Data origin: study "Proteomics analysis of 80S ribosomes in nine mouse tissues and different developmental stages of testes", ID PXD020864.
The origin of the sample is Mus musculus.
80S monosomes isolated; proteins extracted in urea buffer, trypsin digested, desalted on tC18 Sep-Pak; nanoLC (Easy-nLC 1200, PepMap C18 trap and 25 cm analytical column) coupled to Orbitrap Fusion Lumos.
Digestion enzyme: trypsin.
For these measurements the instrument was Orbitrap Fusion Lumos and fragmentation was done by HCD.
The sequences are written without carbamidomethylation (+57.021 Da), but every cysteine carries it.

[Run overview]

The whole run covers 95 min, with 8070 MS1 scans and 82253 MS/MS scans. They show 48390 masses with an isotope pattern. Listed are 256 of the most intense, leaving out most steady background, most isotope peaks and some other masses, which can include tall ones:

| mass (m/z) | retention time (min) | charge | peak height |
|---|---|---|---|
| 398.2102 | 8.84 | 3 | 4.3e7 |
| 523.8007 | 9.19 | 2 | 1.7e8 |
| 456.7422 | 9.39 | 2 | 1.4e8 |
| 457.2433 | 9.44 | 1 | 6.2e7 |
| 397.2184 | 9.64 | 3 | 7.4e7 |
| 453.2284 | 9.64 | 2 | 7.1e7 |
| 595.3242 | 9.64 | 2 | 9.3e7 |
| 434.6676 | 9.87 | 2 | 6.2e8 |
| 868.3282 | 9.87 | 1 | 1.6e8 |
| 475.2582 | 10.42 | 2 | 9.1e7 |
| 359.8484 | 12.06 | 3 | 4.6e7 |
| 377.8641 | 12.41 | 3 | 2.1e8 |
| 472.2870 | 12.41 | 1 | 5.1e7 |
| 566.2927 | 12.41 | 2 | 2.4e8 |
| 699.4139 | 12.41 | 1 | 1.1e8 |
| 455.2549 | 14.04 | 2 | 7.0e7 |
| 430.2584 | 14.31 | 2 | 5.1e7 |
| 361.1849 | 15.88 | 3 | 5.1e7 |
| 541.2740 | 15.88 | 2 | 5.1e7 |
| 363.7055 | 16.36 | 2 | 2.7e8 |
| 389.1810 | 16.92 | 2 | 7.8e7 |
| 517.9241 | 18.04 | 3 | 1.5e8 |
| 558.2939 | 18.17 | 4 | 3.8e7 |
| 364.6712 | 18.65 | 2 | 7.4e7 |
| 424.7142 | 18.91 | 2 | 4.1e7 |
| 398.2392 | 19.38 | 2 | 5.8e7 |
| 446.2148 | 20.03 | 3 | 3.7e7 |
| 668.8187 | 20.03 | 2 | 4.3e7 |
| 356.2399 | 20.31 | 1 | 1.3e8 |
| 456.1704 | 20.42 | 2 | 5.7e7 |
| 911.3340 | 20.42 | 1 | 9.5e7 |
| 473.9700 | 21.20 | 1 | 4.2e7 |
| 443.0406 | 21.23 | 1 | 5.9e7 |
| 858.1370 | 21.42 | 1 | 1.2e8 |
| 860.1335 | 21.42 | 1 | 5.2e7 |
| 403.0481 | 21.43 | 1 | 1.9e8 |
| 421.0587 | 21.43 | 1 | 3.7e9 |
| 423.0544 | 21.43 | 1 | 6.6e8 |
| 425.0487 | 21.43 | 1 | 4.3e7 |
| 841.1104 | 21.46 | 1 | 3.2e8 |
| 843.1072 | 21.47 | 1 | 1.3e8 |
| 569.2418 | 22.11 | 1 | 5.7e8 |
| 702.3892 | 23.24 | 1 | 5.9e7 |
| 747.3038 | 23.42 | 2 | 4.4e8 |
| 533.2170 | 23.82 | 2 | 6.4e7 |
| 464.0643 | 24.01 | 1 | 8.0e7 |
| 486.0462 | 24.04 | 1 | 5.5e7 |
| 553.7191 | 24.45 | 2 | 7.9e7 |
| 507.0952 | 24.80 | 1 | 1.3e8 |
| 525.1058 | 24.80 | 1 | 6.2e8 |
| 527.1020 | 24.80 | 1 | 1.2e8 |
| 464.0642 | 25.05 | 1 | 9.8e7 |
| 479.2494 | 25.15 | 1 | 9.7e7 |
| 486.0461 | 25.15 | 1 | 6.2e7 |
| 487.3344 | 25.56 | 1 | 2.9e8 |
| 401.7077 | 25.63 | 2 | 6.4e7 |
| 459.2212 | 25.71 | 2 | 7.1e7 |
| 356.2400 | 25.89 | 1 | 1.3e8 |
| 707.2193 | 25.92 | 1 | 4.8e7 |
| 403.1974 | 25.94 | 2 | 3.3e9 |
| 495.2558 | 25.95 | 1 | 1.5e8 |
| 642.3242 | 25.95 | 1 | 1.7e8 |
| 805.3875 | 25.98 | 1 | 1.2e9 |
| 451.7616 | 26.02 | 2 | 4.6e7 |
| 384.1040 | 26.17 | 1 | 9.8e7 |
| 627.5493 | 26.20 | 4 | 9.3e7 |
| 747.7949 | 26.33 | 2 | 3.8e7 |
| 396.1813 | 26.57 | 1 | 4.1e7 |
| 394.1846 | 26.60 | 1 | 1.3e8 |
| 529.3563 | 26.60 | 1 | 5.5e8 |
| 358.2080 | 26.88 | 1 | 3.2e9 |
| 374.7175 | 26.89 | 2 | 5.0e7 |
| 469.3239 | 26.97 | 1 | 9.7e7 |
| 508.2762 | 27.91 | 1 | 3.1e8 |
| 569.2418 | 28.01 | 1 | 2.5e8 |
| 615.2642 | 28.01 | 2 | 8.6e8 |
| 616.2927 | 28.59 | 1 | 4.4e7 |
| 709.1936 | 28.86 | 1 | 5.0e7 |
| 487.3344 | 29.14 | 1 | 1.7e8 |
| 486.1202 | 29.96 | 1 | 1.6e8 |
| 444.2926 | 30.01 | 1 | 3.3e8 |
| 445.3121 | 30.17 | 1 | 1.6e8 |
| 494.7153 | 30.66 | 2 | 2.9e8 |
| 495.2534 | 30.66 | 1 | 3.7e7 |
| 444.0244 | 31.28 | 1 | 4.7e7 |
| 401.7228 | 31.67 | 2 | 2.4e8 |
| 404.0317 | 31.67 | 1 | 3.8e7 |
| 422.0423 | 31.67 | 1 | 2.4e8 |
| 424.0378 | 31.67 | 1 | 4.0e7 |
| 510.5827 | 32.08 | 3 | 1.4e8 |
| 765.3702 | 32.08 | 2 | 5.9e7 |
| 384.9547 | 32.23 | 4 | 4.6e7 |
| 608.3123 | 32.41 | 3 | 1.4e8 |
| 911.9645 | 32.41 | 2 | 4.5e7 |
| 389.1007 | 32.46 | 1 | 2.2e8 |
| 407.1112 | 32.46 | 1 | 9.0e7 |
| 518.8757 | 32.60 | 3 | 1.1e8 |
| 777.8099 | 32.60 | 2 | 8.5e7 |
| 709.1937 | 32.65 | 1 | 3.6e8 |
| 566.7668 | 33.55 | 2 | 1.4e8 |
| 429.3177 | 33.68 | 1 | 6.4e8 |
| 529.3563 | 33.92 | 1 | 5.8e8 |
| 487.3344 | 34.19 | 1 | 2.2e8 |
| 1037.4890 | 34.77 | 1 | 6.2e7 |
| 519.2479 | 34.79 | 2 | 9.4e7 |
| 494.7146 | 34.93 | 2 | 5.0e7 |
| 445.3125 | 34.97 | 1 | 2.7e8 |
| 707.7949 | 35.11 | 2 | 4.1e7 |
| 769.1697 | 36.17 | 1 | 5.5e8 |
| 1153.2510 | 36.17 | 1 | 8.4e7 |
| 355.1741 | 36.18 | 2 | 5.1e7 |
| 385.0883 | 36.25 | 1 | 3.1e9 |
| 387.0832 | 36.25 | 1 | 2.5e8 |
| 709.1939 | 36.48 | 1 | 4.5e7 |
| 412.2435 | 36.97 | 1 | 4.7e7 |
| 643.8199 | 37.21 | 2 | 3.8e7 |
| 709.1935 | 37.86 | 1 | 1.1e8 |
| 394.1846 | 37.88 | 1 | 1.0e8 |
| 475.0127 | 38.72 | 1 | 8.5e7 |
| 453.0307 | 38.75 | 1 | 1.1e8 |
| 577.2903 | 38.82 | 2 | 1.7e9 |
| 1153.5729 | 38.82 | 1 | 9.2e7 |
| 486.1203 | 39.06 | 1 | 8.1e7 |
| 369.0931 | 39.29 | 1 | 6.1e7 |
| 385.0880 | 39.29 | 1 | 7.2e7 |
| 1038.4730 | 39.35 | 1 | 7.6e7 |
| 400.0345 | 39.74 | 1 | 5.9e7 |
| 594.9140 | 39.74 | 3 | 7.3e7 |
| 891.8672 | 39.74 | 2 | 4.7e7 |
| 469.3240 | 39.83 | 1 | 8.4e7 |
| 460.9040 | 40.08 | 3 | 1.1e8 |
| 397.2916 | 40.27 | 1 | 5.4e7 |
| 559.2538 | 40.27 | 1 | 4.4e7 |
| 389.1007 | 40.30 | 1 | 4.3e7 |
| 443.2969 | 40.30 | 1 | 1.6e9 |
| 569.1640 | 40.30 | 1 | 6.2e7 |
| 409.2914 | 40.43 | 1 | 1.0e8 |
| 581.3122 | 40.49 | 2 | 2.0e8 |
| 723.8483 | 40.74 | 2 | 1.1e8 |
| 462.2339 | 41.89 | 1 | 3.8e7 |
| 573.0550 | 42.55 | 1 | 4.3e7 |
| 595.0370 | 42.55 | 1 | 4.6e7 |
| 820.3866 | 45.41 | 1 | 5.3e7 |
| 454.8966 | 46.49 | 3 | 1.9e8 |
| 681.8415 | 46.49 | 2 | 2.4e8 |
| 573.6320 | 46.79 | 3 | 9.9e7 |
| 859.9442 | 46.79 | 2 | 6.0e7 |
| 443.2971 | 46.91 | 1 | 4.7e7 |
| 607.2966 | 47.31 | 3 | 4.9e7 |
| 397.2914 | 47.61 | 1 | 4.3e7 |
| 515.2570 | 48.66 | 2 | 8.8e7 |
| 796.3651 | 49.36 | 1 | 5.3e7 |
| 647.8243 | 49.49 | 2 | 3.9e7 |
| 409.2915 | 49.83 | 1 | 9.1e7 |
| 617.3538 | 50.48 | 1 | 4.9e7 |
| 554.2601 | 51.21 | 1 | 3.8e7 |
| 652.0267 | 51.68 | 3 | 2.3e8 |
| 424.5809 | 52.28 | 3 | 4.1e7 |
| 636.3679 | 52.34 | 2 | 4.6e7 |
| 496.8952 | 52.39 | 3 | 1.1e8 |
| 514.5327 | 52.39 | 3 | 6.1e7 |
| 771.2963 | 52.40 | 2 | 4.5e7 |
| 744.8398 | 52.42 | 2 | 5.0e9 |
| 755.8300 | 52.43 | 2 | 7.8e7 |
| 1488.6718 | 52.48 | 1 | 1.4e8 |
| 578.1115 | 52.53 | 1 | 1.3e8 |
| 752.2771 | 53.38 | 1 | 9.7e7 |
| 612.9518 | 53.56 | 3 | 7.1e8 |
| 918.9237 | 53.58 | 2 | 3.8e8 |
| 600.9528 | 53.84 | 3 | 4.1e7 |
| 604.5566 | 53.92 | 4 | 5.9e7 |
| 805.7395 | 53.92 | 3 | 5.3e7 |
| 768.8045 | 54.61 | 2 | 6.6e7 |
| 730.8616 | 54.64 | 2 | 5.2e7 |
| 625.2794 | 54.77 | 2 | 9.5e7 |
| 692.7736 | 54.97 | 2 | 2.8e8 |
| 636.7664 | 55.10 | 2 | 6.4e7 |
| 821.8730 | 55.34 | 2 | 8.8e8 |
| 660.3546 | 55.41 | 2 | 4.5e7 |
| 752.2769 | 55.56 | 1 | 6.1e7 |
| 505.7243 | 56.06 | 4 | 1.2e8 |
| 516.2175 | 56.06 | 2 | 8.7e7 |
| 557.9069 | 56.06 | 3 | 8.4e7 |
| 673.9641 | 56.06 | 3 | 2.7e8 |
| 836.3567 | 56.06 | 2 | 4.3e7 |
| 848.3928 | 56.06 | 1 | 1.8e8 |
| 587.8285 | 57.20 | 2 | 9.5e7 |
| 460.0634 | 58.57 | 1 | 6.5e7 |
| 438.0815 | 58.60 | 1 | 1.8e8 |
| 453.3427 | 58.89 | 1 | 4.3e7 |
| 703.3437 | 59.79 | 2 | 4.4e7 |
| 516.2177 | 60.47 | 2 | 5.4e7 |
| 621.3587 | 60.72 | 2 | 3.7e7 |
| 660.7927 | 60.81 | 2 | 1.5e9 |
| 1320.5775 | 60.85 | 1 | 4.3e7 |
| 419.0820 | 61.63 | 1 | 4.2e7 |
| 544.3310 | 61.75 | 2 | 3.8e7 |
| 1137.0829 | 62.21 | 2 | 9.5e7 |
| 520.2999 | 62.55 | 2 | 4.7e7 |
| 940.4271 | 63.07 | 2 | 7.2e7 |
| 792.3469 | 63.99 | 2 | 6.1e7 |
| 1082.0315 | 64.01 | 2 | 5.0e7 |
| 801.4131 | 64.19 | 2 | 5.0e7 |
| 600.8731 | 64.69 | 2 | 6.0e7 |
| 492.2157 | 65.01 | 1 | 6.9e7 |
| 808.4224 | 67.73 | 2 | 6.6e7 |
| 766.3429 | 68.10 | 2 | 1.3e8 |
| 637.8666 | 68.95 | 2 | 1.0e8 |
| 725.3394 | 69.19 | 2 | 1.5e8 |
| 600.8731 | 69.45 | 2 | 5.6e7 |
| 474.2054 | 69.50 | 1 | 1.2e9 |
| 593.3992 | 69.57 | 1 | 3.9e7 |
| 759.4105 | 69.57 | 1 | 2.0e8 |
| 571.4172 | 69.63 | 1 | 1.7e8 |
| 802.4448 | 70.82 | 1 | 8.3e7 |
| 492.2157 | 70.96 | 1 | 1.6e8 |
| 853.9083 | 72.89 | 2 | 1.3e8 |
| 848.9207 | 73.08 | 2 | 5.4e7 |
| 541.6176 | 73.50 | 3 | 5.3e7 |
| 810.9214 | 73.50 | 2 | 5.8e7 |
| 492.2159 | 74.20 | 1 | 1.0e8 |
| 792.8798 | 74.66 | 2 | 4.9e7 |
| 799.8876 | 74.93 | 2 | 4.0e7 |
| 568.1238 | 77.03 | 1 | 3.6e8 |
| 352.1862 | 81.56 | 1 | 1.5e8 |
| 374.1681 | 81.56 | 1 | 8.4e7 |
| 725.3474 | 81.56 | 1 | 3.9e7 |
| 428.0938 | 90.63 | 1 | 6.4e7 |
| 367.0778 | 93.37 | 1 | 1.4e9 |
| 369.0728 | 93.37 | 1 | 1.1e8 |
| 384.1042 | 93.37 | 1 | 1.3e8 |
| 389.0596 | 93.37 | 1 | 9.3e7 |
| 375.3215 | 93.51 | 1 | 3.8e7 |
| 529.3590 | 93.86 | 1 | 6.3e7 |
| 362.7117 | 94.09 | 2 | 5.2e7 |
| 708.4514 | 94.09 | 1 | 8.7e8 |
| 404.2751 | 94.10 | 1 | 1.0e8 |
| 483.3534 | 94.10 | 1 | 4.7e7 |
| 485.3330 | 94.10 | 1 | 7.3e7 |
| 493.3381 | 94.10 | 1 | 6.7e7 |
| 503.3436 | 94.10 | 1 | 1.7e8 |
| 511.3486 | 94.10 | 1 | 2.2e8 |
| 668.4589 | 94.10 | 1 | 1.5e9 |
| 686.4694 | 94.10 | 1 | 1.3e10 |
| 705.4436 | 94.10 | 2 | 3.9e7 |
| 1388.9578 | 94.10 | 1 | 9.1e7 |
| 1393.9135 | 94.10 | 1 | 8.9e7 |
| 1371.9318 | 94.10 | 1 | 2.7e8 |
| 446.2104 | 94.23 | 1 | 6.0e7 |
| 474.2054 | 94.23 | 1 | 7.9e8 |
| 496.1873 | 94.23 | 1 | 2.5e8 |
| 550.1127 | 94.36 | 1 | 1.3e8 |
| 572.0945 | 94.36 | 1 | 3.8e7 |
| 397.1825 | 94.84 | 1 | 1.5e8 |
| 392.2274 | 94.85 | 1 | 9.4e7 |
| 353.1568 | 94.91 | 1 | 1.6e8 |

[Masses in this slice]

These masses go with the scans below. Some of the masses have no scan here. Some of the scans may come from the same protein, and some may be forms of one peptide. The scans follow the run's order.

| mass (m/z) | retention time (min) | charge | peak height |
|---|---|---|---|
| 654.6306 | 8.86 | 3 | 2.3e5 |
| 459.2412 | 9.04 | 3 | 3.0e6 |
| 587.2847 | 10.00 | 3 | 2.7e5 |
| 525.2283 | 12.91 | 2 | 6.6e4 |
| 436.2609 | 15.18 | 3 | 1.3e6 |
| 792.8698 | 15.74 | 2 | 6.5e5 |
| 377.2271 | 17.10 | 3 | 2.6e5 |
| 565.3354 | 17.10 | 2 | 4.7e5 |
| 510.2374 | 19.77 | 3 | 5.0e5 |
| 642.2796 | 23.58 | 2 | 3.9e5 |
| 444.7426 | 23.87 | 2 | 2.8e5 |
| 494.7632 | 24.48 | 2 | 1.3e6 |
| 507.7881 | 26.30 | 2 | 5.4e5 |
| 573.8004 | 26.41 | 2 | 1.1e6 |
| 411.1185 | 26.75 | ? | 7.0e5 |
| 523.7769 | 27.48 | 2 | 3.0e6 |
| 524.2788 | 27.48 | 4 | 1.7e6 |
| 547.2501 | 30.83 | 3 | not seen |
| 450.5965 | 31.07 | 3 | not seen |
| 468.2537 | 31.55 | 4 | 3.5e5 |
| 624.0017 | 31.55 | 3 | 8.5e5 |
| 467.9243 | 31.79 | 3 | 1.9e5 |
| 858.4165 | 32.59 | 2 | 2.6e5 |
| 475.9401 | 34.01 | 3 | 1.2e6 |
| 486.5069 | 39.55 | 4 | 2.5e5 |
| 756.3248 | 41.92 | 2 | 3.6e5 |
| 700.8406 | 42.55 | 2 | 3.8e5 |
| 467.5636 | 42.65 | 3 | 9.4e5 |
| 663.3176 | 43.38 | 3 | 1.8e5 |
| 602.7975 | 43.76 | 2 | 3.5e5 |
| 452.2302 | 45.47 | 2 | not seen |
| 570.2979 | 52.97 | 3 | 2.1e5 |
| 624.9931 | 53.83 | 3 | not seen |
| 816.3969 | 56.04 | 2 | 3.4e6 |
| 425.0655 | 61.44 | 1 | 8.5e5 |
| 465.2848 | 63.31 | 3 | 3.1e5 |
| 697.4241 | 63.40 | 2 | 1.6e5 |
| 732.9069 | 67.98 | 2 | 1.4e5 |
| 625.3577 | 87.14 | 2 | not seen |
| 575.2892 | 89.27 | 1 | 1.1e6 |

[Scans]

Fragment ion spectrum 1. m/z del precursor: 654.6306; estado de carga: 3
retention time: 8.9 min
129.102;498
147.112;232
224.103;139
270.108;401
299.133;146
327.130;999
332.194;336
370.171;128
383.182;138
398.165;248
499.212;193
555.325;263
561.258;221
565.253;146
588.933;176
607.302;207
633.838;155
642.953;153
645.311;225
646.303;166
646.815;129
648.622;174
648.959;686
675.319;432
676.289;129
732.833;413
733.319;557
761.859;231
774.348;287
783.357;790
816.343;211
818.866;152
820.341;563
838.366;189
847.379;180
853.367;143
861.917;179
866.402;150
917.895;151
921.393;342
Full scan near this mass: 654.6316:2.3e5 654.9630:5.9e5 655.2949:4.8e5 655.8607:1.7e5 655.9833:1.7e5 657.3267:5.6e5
Interpreted peaks:
b4 327.130
prec-17^3+ 648.959
y8 820.341
y7 733.319
y1-18 129.102
y13^2+ 675.319
b3 270.108
y9 921.393
y3 332.194
y15-17^2+ 774.348
b5 398.165
y1 147.112
y5 561.258
b6 499.212
y17-17^2+ 838.366
prec-18^3+ 648.622
a4 299.133
y12^2+ 646.815
y6 676.289
a5 370.171
Best candidate: (pyro)-QSAGATNGKDKTSGDNDGQK, 99%

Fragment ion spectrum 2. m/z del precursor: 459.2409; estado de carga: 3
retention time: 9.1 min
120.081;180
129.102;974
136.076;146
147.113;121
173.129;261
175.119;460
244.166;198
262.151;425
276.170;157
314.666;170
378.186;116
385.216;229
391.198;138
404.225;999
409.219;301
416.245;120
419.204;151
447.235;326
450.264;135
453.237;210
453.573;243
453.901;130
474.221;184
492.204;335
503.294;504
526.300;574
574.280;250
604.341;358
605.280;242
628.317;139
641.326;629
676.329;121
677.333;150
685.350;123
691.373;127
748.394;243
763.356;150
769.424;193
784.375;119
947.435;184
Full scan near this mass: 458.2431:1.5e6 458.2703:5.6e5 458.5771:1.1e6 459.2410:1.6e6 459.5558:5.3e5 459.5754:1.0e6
Interpreted peaks:
y3 404.225
y4 503.294
y1 175.119
y5 604.341
y7 748.394
prec-18^3+ iso1 453.573
prec-18^3+ 453.237
b5^2+ 314.666
b5 628.317
y6 691.373
b6 685.350
b3 416.245
Best candidate: MRKPDGSTVTQR, 99%

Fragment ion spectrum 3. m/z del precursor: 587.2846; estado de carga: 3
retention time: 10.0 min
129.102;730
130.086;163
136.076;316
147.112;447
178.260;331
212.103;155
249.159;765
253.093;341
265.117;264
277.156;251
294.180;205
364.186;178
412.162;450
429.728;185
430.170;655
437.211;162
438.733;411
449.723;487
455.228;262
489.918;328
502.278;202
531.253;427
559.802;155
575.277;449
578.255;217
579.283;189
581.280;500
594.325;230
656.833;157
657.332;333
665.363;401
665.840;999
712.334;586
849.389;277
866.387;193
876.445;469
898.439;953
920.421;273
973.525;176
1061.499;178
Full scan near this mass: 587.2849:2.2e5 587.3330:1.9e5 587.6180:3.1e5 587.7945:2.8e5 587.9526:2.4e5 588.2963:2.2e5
Interpreted peaks:
y12^2+ 665.840
y1-18 129.102
b3 430.170
prec-18^3+ 581.280
y8 876.445
b3-18 412.162
y1 147.112
y8^2+ 438.733
y6 665.363
y12-17^2+ 657.332
y13^3+ 489.918
imm Y 136.076
a2 265.117
internal-PDKN 455.228
y2-17 277.156
y5 594.325
y2 294.180
b7-18 866.387
y8-18^2+ 429.728
y1-17 130.086
y12-18^2+ 656.833
internal-NP 212.103
y10^2+ 559.802
Best candidate: EYHPDKNPNAGDKFK, 99%

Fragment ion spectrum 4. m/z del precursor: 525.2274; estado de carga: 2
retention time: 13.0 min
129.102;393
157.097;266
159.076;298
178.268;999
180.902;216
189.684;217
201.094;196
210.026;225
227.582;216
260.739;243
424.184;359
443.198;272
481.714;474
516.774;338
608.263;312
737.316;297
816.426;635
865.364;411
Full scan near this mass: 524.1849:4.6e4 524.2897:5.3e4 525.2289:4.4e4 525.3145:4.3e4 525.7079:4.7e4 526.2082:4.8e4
Interpreted peaks:
y7^2+ 481.714
y6 865.364
b4-18 424.184
y4 608.263
y5 737.316
a2 157.097
Best candidate: SPQECCLR, 99%

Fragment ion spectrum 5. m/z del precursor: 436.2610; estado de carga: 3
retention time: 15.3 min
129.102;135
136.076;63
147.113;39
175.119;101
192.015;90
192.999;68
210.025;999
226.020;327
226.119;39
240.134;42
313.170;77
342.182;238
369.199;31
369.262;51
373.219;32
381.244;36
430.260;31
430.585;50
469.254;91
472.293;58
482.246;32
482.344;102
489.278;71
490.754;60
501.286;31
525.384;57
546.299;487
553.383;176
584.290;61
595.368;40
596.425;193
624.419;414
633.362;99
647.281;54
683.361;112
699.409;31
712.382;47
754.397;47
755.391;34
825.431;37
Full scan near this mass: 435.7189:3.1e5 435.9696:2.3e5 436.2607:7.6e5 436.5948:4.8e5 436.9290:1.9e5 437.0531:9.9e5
Interpreted peaks:
y5 546.299
b6 624.419
y6^2+ 342.182
a6 596.425
b5 553.383
y6 683.361
b4 482.344
y1 175.119
y4 489.278
a5 525.384
b3 369.262
prec-17^3+ 430.585
y7 754.397
y8 825.431
b7^2+ 381.244
b10-18^2+ 501.286
prec-18^3+ 430.260
Best candidate: RVLIAAHGNSLR, 99%

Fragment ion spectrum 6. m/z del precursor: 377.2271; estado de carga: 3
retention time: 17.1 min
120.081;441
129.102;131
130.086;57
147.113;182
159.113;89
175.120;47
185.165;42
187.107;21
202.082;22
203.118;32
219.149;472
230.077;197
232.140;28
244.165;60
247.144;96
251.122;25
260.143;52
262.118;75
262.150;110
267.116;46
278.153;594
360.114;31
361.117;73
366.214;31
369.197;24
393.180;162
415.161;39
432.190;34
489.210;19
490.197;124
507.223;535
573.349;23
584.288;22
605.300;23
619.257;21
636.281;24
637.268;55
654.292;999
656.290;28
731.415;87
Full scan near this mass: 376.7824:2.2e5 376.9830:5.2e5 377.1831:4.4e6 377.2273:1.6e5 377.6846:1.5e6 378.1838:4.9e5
Interpreted peaks:
a2 159.113
y7 731.415
y1 175.120
y7^2+ 366.214
y5 573.349
b2 187.107
Best candidate: SVLVSAGNVKR, 90%

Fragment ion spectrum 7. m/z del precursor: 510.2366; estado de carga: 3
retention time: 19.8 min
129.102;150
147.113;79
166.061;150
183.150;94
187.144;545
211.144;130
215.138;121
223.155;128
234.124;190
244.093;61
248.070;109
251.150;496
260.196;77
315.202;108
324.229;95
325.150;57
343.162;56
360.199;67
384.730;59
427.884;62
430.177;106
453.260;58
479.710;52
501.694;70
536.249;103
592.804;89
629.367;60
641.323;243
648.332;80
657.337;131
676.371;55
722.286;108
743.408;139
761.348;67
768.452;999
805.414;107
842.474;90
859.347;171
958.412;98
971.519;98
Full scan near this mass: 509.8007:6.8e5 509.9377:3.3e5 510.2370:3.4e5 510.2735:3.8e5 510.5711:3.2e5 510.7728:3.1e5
Interpreted peaks:
y12^2+ 641.323
y8 859.347
b2 248.070
y7 722.286
y8^2+ 430.177
y10^2+ 536.249
y9 958.412
y11^2+ 592.804
y4 360.199
y12^3+ 427.884
y9^2+ 479.710
Best candidate: SCPIIVHCSDGAGR, 99%
Probable co-eluting peptide: TLENVEVNGEKPAK (3+, m/z 509.94): y1 147.113, b2 215.138, y3 315.202, y7 743.408, y8 842.474, y9 971.519

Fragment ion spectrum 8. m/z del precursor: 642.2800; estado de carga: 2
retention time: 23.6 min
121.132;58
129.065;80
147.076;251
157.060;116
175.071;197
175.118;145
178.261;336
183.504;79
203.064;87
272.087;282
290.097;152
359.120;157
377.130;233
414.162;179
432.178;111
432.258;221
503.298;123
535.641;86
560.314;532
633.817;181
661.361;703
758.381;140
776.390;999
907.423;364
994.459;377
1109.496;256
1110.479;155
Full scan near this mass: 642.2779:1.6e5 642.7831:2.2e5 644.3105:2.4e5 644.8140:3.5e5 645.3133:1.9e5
Interpreted peaks:
y8 776.390
y7 661.361
y6 560.314
y10 994.459
y9 907.423
b3-18 272.087
y11 1109.496
a2 147.076
b4 377.130
y4 432.258
b2 175.071
b4-18 359.120
b3 290.097
y1 175.118
y8-18 758.381
y5 503.298
b2-18 157.060
internal-SD 203.064
internal-GA 129.065
Best candidate: SSDSMDTGAGSIR, 99%

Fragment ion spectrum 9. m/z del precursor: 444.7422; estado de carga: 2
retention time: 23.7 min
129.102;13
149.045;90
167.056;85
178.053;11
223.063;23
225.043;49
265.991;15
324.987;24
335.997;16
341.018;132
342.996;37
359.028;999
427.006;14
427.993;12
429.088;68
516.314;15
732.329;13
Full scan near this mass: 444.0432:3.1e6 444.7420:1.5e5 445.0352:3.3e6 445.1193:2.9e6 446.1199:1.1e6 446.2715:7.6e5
Interpreted peaks:
y4 516.314
Best candidate: GTDVVLER, 60%

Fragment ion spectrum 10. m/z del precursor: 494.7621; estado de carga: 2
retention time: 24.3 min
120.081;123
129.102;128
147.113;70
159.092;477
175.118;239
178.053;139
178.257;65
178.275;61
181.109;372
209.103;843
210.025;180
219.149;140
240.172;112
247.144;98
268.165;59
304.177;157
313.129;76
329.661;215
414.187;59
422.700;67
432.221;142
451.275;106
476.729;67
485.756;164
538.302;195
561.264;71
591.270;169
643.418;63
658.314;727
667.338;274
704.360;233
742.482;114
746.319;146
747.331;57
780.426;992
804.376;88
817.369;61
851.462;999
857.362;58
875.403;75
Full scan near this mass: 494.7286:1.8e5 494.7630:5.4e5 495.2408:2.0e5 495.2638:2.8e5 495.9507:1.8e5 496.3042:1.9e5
Interpreted peaks:
y7 851.462
y6 780.426
b2 209.103
a2 181.109
y5 667.338
y1 175.118
y4 538.302
prec-18^2+ 485.756
b3-18 304.177
Best candidate: HALEYSLR, 99%

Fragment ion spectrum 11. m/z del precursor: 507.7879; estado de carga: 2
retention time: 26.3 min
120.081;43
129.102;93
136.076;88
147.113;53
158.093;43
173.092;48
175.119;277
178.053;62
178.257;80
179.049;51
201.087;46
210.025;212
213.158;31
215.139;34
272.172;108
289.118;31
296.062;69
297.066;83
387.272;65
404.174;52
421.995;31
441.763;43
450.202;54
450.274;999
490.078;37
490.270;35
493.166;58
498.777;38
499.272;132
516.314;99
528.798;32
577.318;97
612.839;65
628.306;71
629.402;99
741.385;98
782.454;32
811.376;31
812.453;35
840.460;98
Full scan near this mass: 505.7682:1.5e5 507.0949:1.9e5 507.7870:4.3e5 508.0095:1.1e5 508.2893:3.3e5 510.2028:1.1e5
Interpreted peaks:
y7^2+ 450.274
y1 175.119
y5 629.402
y4 516.314
b7 840.460
b6 741.385
b5 628.306
y3 387.272
y1-17 158.093
y7-17^2+ 441.763
prec-18^2+ 498.777
internal-LV 213.158
Best candidate: DNRIELVR, 99%

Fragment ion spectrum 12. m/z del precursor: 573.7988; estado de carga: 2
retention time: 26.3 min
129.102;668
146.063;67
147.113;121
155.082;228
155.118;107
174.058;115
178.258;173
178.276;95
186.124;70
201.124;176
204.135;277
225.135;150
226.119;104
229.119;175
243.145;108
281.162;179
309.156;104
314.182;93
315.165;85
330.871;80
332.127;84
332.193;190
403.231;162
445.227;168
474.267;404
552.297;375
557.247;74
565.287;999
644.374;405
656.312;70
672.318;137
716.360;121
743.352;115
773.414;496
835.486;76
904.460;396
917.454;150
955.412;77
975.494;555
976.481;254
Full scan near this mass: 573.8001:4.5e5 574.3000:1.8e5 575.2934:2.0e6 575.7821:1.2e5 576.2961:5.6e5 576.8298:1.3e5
Interpreted peaks:
prec-17^2+ 565.287
y1-18 129.102
y10 975.494
y8 773.414
y7 644.374
y5 474.267
y9 904.460
y2 204.135
y3 332.193
y4 403.231
b2-18 225.135
y1 147.113
b2 243.145
b2-17 226.119
y3-18 314.182
y3-17 315.165
internal-AME 332.127
b6-17 656.312
y2-18 186.124
Best candidate: (carb)-KAMEAVAAQGK, 90%

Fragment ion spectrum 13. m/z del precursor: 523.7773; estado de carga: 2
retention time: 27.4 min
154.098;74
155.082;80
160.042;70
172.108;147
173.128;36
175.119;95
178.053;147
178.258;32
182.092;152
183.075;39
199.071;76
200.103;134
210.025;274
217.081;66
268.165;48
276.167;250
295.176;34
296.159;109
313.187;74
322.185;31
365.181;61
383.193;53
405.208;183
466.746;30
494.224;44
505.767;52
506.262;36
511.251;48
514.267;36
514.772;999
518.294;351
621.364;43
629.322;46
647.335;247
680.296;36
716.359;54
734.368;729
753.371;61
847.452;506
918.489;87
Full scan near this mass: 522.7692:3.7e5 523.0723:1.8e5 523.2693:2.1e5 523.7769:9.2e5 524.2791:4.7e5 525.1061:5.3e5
Interpreted peaks:
prec-18^2+ 514.772
y6 734.368
y7 847.452
y4 518.294
y2 276.167
y5 647.335
y3 405.208
b2-18 182.092
a2 172.108
b2 200.103
b3-17 296.159
y1 175.119
y8 918.489
internal-SE-18 199.071
b3 313.187
internal-SE 217.081
b7-18 753.371
y6-18 716.359
b4-17 383.193
b5-18 511.251
y5-18 629.322
b2-17 183.075
b3-18 295.176
Best candidate: QALSEIETR, 99%

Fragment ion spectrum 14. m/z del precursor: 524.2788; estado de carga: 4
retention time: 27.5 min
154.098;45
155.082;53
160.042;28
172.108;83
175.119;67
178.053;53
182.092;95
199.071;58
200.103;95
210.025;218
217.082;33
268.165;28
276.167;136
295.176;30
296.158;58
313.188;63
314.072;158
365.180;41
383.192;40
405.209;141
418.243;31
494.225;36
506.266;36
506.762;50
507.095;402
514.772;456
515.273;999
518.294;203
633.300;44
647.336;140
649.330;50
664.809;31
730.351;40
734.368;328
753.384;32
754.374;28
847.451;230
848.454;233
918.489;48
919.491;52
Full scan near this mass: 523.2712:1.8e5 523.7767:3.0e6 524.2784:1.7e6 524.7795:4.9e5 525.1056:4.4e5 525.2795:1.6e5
Compared with scan 13, the neutral mass is about 1047.55 Da heavier. The peaks in common include that scan's y1, y2, y3, y4, y5, y6, y7 and y8.
Interpreted peaks:
y9-18^2+ 514.772
y6 734.368
y7 iso1 848.454
y7 847.451
y4 518.294
y3 405.209
y5 647.336
y2 276.167
internal-QA 200.103
internal-QA-28 172.108
y1 175.119
internal-QAL 313.188
internal-SE-18 199.071
y8 iso1 919.491
y8 918.489
internal-SE 217.082
Best candidate: GIIM(ox)DSSISKQALSEIETR, 90%

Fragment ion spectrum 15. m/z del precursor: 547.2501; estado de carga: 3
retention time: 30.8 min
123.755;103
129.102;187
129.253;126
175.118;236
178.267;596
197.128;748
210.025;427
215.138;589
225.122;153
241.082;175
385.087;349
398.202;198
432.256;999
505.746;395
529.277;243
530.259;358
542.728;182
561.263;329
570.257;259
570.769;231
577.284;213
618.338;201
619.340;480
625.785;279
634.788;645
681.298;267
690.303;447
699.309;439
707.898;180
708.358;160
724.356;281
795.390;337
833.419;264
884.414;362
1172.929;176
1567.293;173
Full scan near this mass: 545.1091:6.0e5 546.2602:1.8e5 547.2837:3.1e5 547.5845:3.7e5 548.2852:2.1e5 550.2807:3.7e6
Interpreted peaks:
y10^2+ 634.788
a2 215.138
y11-18^2+ 690.303
y11^2+ 699.309
y8^2+ 505.746
y6 795.390
y9-18^2+ 561.263
y5 724.356
y10-18^2+ 625.785
y9^2+ 570.257
y4 577.284
y6^2+ 398.202
y1-18 129.102
b2-18 225.122
Best candidate: ELEEETNAFNCRK, 99%

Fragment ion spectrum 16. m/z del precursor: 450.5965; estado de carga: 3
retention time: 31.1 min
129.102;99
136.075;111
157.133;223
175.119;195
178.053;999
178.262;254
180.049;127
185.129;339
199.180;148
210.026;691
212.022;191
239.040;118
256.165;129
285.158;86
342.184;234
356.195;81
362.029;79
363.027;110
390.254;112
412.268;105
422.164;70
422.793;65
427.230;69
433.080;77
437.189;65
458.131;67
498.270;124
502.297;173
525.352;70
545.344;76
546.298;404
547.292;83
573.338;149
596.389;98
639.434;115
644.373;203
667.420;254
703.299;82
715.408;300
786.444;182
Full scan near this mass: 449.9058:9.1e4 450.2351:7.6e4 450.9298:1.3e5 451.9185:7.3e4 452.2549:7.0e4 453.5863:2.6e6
Against scan 5, this peptide measures about 43.01 Da heavier. Shared peaks include scan 5's y1, y5 and y6^2+. Moved by the same mass: scan 5's b3 to 412.268, b4 to 525.352, b5 to 596.389, b6 to 667.420.
Interpreted peaks:
y5 546.298
b6 667.420
y6^2+ 342.184
y1 175.119
a6 639.434
b3 412.268
b5 596.389
b4 525.352
Best candidate: (carb)-RVLIAAHGNSLR, 70%

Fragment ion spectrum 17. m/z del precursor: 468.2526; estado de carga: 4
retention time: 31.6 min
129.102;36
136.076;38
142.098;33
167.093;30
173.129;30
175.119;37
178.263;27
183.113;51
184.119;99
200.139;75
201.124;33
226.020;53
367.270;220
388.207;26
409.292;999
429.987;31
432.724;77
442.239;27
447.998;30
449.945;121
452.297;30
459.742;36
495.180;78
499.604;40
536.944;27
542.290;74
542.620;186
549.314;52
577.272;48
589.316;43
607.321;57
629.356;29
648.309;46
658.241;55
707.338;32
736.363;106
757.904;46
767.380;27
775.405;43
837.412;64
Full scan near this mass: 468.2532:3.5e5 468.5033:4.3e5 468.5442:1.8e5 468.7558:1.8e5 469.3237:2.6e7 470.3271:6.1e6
Interpreted peaks:
a2 200.139
y4 549.314
y12^2+ 757.904
y6 775.405
y1 175.119
y10^2+ 629.356
y6^2+ 388.207
Best candidate: NLQEQTRPKPEFNIR, 90%

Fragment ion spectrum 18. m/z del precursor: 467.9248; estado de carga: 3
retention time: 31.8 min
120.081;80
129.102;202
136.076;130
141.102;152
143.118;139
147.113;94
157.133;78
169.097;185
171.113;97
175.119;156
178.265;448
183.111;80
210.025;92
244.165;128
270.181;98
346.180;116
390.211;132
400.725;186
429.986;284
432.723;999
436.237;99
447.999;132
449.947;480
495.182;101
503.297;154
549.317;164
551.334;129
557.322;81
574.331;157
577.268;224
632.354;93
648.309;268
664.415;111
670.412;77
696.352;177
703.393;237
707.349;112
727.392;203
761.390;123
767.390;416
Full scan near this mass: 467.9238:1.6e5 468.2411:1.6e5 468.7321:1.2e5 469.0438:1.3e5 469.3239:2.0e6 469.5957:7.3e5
Interpreted peaks:
b7 727.392
b2 169.097
y5 574.331
y1 175.119
y4 503.297
a2 141.102
y3 390.211
imm F 120.081
Best candidate: APRPFSATALSQR, 99%

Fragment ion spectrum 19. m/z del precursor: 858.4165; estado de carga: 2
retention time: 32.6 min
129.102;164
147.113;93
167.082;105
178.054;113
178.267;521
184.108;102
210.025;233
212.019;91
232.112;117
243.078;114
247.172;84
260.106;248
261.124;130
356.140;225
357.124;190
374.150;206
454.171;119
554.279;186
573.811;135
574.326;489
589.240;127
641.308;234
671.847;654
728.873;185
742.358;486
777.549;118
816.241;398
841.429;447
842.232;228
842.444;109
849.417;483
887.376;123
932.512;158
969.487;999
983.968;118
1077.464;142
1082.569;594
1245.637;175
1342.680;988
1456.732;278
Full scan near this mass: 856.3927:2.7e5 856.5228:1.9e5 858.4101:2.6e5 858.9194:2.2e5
Interpreted peaks:
y8 969.487
y11 1342.680
y11^2+ 671.847
y9 1082.569
y6 742.358
prec-18^2+ 849.417
y7 841.429
y12 1456.732
b2 260.106
y5 641.308
b3-18 356.140
b3 374.150
b3-17 357.124
y4 554.279
y12^2+ 728.873
y10 1245.637
internal-PY 261.124
b4-17 454.171
a2 232.112
b2-17 243.078
Best candidate: QMNPYIQVTSHQNR, 99%

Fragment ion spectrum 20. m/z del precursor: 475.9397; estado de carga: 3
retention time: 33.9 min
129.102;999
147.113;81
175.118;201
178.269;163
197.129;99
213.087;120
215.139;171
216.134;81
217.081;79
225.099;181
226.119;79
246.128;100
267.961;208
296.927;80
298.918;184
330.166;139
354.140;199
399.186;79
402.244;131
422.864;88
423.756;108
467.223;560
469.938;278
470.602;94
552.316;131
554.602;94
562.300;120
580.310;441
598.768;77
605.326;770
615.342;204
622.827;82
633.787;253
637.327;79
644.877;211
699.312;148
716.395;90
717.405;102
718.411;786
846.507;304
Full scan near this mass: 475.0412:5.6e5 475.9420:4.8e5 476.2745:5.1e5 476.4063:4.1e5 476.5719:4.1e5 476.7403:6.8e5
Interpreted peaks:
y6 718.411
y5 605.326
b4 467.223
b5 580.310
y7 846.507
prec-18^3+ 469.938
y11^2+ 644.877
y1 175.118
b3 354.140
b2 225.099
internal-SEI 330.166
b7-18^2+ 402.244
a5 552.316
b5-18 562.300
y7^2+ 423.756
internal-SE 217.081
Best candidate: HSEIIKLETSIR, 99%

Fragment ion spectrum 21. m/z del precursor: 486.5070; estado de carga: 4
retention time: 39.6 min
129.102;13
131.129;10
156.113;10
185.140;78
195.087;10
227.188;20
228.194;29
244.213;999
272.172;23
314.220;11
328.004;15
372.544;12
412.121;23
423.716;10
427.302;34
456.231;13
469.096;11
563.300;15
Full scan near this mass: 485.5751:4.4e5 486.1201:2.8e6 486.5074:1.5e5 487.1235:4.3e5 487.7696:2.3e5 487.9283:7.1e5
Interpreted peaks:
y4 456.231
b2 195.087
Best candidate: GHHVEKVDVLSWVHGSR selected as M+1, 35%

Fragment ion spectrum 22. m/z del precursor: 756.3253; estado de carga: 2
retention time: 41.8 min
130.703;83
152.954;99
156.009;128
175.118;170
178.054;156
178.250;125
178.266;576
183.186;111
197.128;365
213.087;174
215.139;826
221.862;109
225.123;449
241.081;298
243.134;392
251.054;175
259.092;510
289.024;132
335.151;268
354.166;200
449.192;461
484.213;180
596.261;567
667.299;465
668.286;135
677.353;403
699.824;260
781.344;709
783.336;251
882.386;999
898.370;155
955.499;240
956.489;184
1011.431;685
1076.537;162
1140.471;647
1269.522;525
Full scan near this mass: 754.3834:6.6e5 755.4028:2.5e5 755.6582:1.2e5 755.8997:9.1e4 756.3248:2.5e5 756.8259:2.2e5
Relative to scan 15, the neutral mass is about 128.09 Da lighter. Moved by the same mass: that scan's y4 to 449.192 (y3 here), y5 to 596.261 (y4 here), y6 to 667.299 (y5 here).
Interpreted peaks:
y7 882.386
a2 215.139
y6 781.344
y8 1011.431
y9 1140.471
y4 596.261
y10 1269.522
internal-EE 259.092
y5 667.299
y3 449.192
b2-18 225.123
b2 243.134
internal-EE-18 241.081
y2 335.151
b3-18 354.166
y1 175.118
b8-18 898.370
Best candidate: ELEEETNAFNCR, 99%

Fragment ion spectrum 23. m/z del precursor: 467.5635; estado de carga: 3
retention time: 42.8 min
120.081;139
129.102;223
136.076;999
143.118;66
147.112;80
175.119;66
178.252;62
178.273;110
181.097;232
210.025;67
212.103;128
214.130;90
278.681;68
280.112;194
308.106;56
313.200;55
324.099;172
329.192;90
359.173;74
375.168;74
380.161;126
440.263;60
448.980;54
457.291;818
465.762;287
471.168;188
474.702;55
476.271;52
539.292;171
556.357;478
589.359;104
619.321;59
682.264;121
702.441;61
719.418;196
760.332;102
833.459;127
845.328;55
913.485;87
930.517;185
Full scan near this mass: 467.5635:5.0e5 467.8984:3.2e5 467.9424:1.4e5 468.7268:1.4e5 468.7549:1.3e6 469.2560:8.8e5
Interpreted peaks:
imm Y 136.076
y4 457.291
y5 556.357
y8^2+ 465.762
y1-18 129.102
y6 719.418
internal-CF-28 280.112
b3 471.168
y8 930.517
b2 324.099
y9^2+ 539.292
imm F 120.081
internal-PN 212.103
y7 833.459
b5 682.264
internal-GR 214.130
y8-17 913.485
y1 147.112
internal-PNY 375.168
internal-FPN 359.173
y5^2+ 278.681
y4-17 440.263
internal-CF 308.106
internal-VGR 313.200
b6 845.328
Best candidate: YCFPNYVGRPK, 99%

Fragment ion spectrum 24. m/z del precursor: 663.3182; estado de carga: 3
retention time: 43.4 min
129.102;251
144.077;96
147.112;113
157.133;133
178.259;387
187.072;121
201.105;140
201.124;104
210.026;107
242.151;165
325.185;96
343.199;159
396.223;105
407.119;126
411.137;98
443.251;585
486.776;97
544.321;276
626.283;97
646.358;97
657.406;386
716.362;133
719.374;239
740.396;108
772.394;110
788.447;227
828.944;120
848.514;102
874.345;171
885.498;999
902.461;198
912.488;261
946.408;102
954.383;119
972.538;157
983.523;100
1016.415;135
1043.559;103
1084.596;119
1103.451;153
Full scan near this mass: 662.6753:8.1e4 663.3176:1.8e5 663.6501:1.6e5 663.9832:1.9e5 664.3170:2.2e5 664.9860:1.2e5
Interpreted peaks:
y7 885.498
y7^2+ 443.251
y5 657.406
y4 544.321
y6 788.447
b8 874.345
internal-LQ 242.151
y8 972.538
b11 1103.451
b10 1016.415
internal-EG 187.072
Best candidate: GKEDEGEEAASPMLQIQR, 90%

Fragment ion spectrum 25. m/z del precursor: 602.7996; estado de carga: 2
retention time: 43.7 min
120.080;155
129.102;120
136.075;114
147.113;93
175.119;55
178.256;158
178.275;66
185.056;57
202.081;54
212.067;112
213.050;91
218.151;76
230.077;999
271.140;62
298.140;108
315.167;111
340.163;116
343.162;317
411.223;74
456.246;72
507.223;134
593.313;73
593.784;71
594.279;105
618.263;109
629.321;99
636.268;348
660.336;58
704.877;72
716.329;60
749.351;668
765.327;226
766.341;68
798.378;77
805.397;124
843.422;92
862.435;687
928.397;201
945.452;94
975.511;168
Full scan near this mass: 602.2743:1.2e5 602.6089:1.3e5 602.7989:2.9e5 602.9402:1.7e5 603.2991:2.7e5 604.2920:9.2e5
Interpreted peaks:
b2 230.077
y7 862.435
y6 749.351
y5 636.268
b3 343.162
y8 975.511
y4 507.223
y1-18 129.102
b2-18 212.067
a3 315.167
y5-18 618.263
prec-17^2+ 594.279
y1 147.113
b2-17 213.050
y2 218.151
b4 456.246
a2 202.081
Best candidate: DNILIECEAK, 99%

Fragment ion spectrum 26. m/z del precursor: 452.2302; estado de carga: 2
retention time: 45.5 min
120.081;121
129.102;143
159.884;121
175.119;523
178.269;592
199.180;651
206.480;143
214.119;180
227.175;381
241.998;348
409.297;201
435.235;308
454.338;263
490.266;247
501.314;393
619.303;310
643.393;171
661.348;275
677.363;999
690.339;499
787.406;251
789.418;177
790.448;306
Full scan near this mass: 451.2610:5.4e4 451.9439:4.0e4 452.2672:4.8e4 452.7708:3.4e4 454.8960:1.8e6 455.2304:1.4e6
Interpreted peaks:
y1 175.119
y6 690.339
y5 619.303
y4 490.266
b2 214.119
Best candidate: VNAESVER, 90%

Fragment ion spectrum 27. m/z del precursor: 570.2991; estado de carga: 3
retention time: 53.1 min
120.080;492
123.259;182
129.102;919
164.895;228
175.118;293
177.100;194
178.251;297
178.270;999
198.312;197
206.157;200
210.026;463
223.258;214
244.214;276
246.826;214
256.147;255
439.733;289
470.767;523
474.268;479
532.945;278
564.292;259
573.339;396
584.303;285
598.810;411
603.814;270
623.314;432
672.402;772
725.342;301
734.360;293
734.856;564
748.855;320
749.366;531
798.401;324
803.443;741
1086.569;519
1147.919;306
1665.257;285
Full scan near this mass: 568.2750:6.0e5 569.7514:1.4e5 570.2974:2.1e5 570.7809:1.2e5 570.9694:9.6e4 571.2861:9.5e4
Interpreted peaks:
y6 672.402
y7 803.443
y9 1086.569
y4 474.268
b5 623.314
y5 573.339
y13^2+ 798.401
y12-18^2+ 725.342
y12^2+ 734.360
y1 175.118
y10-17^2+ 603.814
prec-18^3+ 564.292
Best candidate: LKEDHPWMVVEGIR, 99%

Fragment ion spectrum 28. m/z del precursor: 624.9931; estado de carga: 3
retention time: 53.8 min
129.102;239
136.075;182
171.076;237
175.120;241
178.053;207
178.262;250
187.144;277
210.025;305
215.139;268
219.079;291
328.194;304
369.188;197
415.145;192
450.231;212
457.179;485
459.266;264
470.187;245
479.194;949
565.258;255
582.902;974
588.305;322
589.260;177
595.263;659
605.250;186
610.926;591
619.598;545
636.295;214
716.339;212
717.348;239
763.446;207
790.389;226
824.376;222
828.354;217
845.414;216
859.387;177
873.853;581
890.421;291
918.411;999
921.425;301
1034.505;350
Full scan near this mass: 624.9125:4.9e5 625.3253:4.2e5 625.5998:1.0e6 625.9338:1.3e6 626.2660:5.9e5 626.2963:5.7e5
Interpreted peaks:
y5 588.305
y4 459.266
y1 175.120
y6 717.348
y7 845.414
y12^2+ 716.339
Best candidate: LKSIEQSIEQEEGLNR, 90%

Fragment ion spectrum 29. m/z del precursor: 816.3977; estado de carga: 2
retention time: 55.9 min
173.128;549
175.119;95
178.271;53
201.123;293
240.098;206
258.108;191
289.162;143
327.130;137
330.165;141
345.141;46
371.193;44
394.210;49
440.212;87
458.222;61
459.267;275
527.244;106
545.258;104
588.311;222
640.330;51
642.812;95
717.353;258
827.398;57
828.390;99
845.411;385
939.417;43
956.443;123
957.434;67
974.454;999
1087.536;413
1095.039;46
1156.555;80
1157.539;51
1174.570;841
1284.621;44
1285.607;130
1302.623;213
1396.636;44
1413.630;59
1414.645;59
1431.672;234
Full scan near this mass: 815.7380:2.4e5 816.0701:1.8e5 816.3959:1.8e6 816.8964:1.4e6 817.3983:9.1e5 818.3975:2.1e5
Relative to scan 28, this peptide measures about 241.18 Da lighter. Recurring here: scan 28's y1, y4, y5, y6 and y7.
Interpreted peaks:
y8 974.454
y10 1174.570
a2 173.128
y9 1087.536
y7 845.411
b2 201.123
y4 459.267
y6 717.353
y12 1431.672
y5 588.311
y11 1302.623
internal-EQ-18 240.098
internal-EQ 258.108
y2 289.162
b3 330.165
internal-EQS-18 327.130
y11-17 1285.607
y8-18 956.443
b5-18 527.244
b5 545.258
y7-17 828.390
y11-18^2+ 642.812
y1 175.119
b4-18 440.212
y10-18 1156.555
y8-17 957.434
b4 458.222
y12-17 1414.645
y7-18 827.398
y10-17 1157.539
b6-18 640.330
internal-EQS 345.141
internal-IEQ 371.193
y11-18 1284.621
Best candidate: SIEQSIEQEEGLNR, 99%

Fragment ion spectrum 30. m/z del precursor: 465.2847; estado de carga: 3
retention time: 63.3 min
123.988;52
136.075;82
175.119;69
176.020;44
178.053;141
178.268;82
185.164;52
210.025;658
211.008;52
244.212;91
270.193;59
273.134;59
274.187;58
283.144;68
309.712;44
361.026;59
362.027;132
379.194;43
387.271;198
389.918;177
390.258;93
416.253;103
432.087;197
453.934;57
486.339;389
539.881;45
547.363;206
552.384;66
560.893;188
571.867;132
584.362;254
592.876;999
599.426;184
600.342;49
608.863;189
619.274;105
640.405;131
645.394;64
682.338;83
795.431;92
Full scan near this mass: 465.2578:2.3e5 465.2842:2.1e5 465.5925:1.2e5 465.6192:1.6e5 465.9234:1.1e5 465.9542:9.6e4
Interpreted peaks:
y4 486.339
y9^2+ 547.363
y3 387.271
y5 599.426
y10^2+ 640.405
b6 795.431
b5 682.338
y1 175.119
a2 273.134
y2 274.187
Best candidate: NWRPQLLVLVR, 99%

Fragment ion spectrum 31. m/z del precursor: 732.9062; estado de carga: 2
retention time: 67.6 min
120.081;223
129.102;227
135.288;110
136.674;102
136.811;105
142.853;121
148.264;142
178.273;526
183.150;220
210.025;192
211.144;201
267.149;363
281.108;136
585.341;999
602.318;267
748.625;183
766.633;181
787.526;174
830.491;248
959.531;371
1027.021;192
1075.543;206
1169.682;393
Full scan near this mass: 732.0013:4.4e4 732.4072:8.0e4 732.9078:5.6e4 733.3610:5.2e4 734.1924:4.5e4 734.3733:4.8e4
Interpreted peaks: no assignments
Best candidate: unidentified

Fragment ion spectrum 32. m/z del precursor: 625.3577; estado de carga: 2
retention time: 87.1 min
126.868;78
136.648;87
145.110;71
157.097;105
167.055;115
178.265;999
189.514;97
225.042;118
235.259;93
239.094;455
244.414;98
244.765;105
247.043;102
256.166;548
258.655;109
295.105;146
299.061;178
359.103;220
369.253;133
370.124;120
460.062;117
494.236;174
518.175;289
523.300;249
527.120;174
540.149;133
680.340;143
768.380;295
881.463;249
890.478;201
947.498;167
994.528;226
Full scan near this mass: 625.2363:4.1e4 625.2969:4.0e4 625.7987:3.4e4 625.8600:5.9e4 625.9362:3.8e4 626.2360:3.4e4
Interpreted peaks:
b2 256.166
y7 768.380
y5 523.300
y8 881.463
b3 369.253
b1 157.097
Best candidate: (carb)-LVLLNMPGPPR, 85%

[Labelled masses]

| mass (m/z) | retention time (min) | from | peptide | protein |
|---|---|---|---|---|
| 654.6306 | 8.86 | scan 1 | (pyro)-QSAGATNGKDKTSGDNDGQK | Pcp4 |
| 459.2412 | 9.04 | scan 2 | MRKPDGSTVTQR | Pdxk |
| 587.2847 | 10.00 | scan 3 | EYHPDKNPNAGDKFK | Dnaja2 |
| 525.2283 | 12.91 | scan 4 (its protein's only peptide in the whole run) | SPQECCLR | Atg2b (rests on one peptide) |
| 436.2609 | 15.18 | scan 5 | RVLIAAHGNSLR | Pgam1 (or a close relative) |
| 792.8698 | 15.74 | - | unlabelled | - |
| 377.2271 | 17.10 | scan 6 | SVLVSAGNVKR | Dync1h1 |
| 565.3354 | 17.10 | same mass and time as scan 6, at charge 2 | SVLVSAGNVKR | Dync1h1 |
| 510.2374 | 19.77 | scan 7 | SCPIIVHCSDGAGR | Ptprn2 (or a close relative) |
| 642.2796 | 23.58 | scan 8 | SSDSMDTGAGSIR | Atp5if1 |
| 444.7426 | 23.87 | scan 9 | GTDVVLER (uncertain) | Habp4, if the peptide is right |
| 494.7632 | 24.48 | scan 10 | HALEYSLR | Lsamp |
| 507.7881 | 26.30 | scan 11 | DNRIELVR | Cadm2 |
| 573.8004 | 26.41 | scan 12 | (carb)-KAMEAVAAQGK | Pgam1 (or a close relative) |
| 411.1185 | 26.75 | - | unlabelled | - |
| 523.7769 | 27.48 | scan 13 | QALSEIETR | Stx1a |
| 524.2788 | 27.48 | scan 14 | GIIM(ox)DSSISKQALSEIETR | Stx1a |
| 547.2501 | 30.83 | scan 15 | ELEEETNAFNCRK | Septin8 |
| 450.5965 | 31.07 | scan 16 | (carb)-RVLIAAHGNSLR (uncertain) | Pgam1 (or a close relative), if the peptide is right |
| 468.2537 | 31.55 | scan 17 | NLQEQTRPKPEFNIR | Habp4 |
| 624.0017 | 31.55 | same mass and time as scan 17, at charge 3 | NLQEQTRPKPEFNIR | Habp4 |
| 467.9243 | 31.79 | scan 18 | APRPFSATALSQR | Ptprn2 |
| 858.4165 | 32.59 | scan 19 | QMNPYIQVTSHQNR | Uba1 |
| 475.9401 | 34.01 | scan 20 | HSEIIKLETSIR | Stx1a |
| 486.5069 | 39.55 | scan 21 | GHHVEKVDVLSWVHGSR selected as M+1 (only a guess) | Ggt7, if the peptide is right |
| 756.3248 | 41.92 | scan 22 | ELEEETNAFNCR | Septin8 |
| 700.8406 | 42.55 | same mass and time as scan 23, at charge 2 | YCFPNYVGRPK | Actr1a (or a close relative) |
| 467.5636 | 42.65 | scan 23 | YCFPNYVGRPK | Actr1a (or a close relative) |
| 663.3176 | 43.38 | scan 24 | GKEDEGEEAASPMLQIQR | Dync1h1 |
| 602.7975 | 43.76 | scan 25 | DNILIECEAK | Nfasc |
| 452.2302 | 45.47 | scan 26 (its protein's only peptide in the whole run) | VNAESVER | Tnfrsf11b (rests on one peptide) |
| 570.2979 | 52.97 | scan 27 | LKEDHPWMVVEGIR | Fsd1 |
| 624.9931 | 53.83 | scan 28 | LKSIEQSIEQEEGLNR | Stx1a |
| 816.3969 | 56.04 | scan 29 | SIEQSIEQEEGLNR | Stx1a |
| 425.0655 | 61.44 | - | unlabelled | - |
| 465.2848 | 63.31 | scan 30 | NWRPQLLVLVR | Slc12a5 |
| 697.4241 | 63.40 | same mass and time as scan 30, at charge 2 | NWRPQLLVLVR | Slc12a5 |
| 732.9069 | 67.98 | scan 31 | unlabelled | - |
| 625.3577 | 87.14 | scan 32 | (carb)-LVLLNMPGPPR | Slc12a5 (or a close relative) |
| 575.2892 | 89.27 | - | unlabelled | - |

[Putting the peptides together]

- Scans 5 and 12: 2 peptides of Phosphoglycerate mutase 1 (Pgam1, Q9DBJ1). These scans cover residues 180-191 and 241-251 of its 254 residues. Each could also come from a close relative. Scan 16 may belong here too.
- Scans 6 and 24: 2 peptides of Cytoplasmic dynein 1 heavy chain 1 (Dync1h1, Q9JHU4). These scans cover residues 2093-2103 and 2398-2415 of its 4644 residues.
- Scans 7 and 18: 2 peptides of Receptor-type tyrosine-protein phosphatase N2 (Ptprn2, P80560). These scans cover residues 268-280 and 924-937 of its 1001 residues. 1 of the peptides could also come from a close relative.
- Scans 13, 14, 20, 28 and 29: 5 peptides of Syntaxin-1A (Stx1a, O35526). These scans cover residues 93-108 and 180-210 of its 288 residues.
- Scans 15 and 22: 2 peptides of Septin-8 (Septin8, Q8CHH9). These scans cover residues 390-402 of its 429 residues.
- Scans 30 and 32: 2 peptides of Solute carrier family 12 member 5 (Slc12a5, Q91V14). These scans cover residues 692-702 and 1091-1101 of its 1138 residues. 1 of the peptides could also come from a close relative.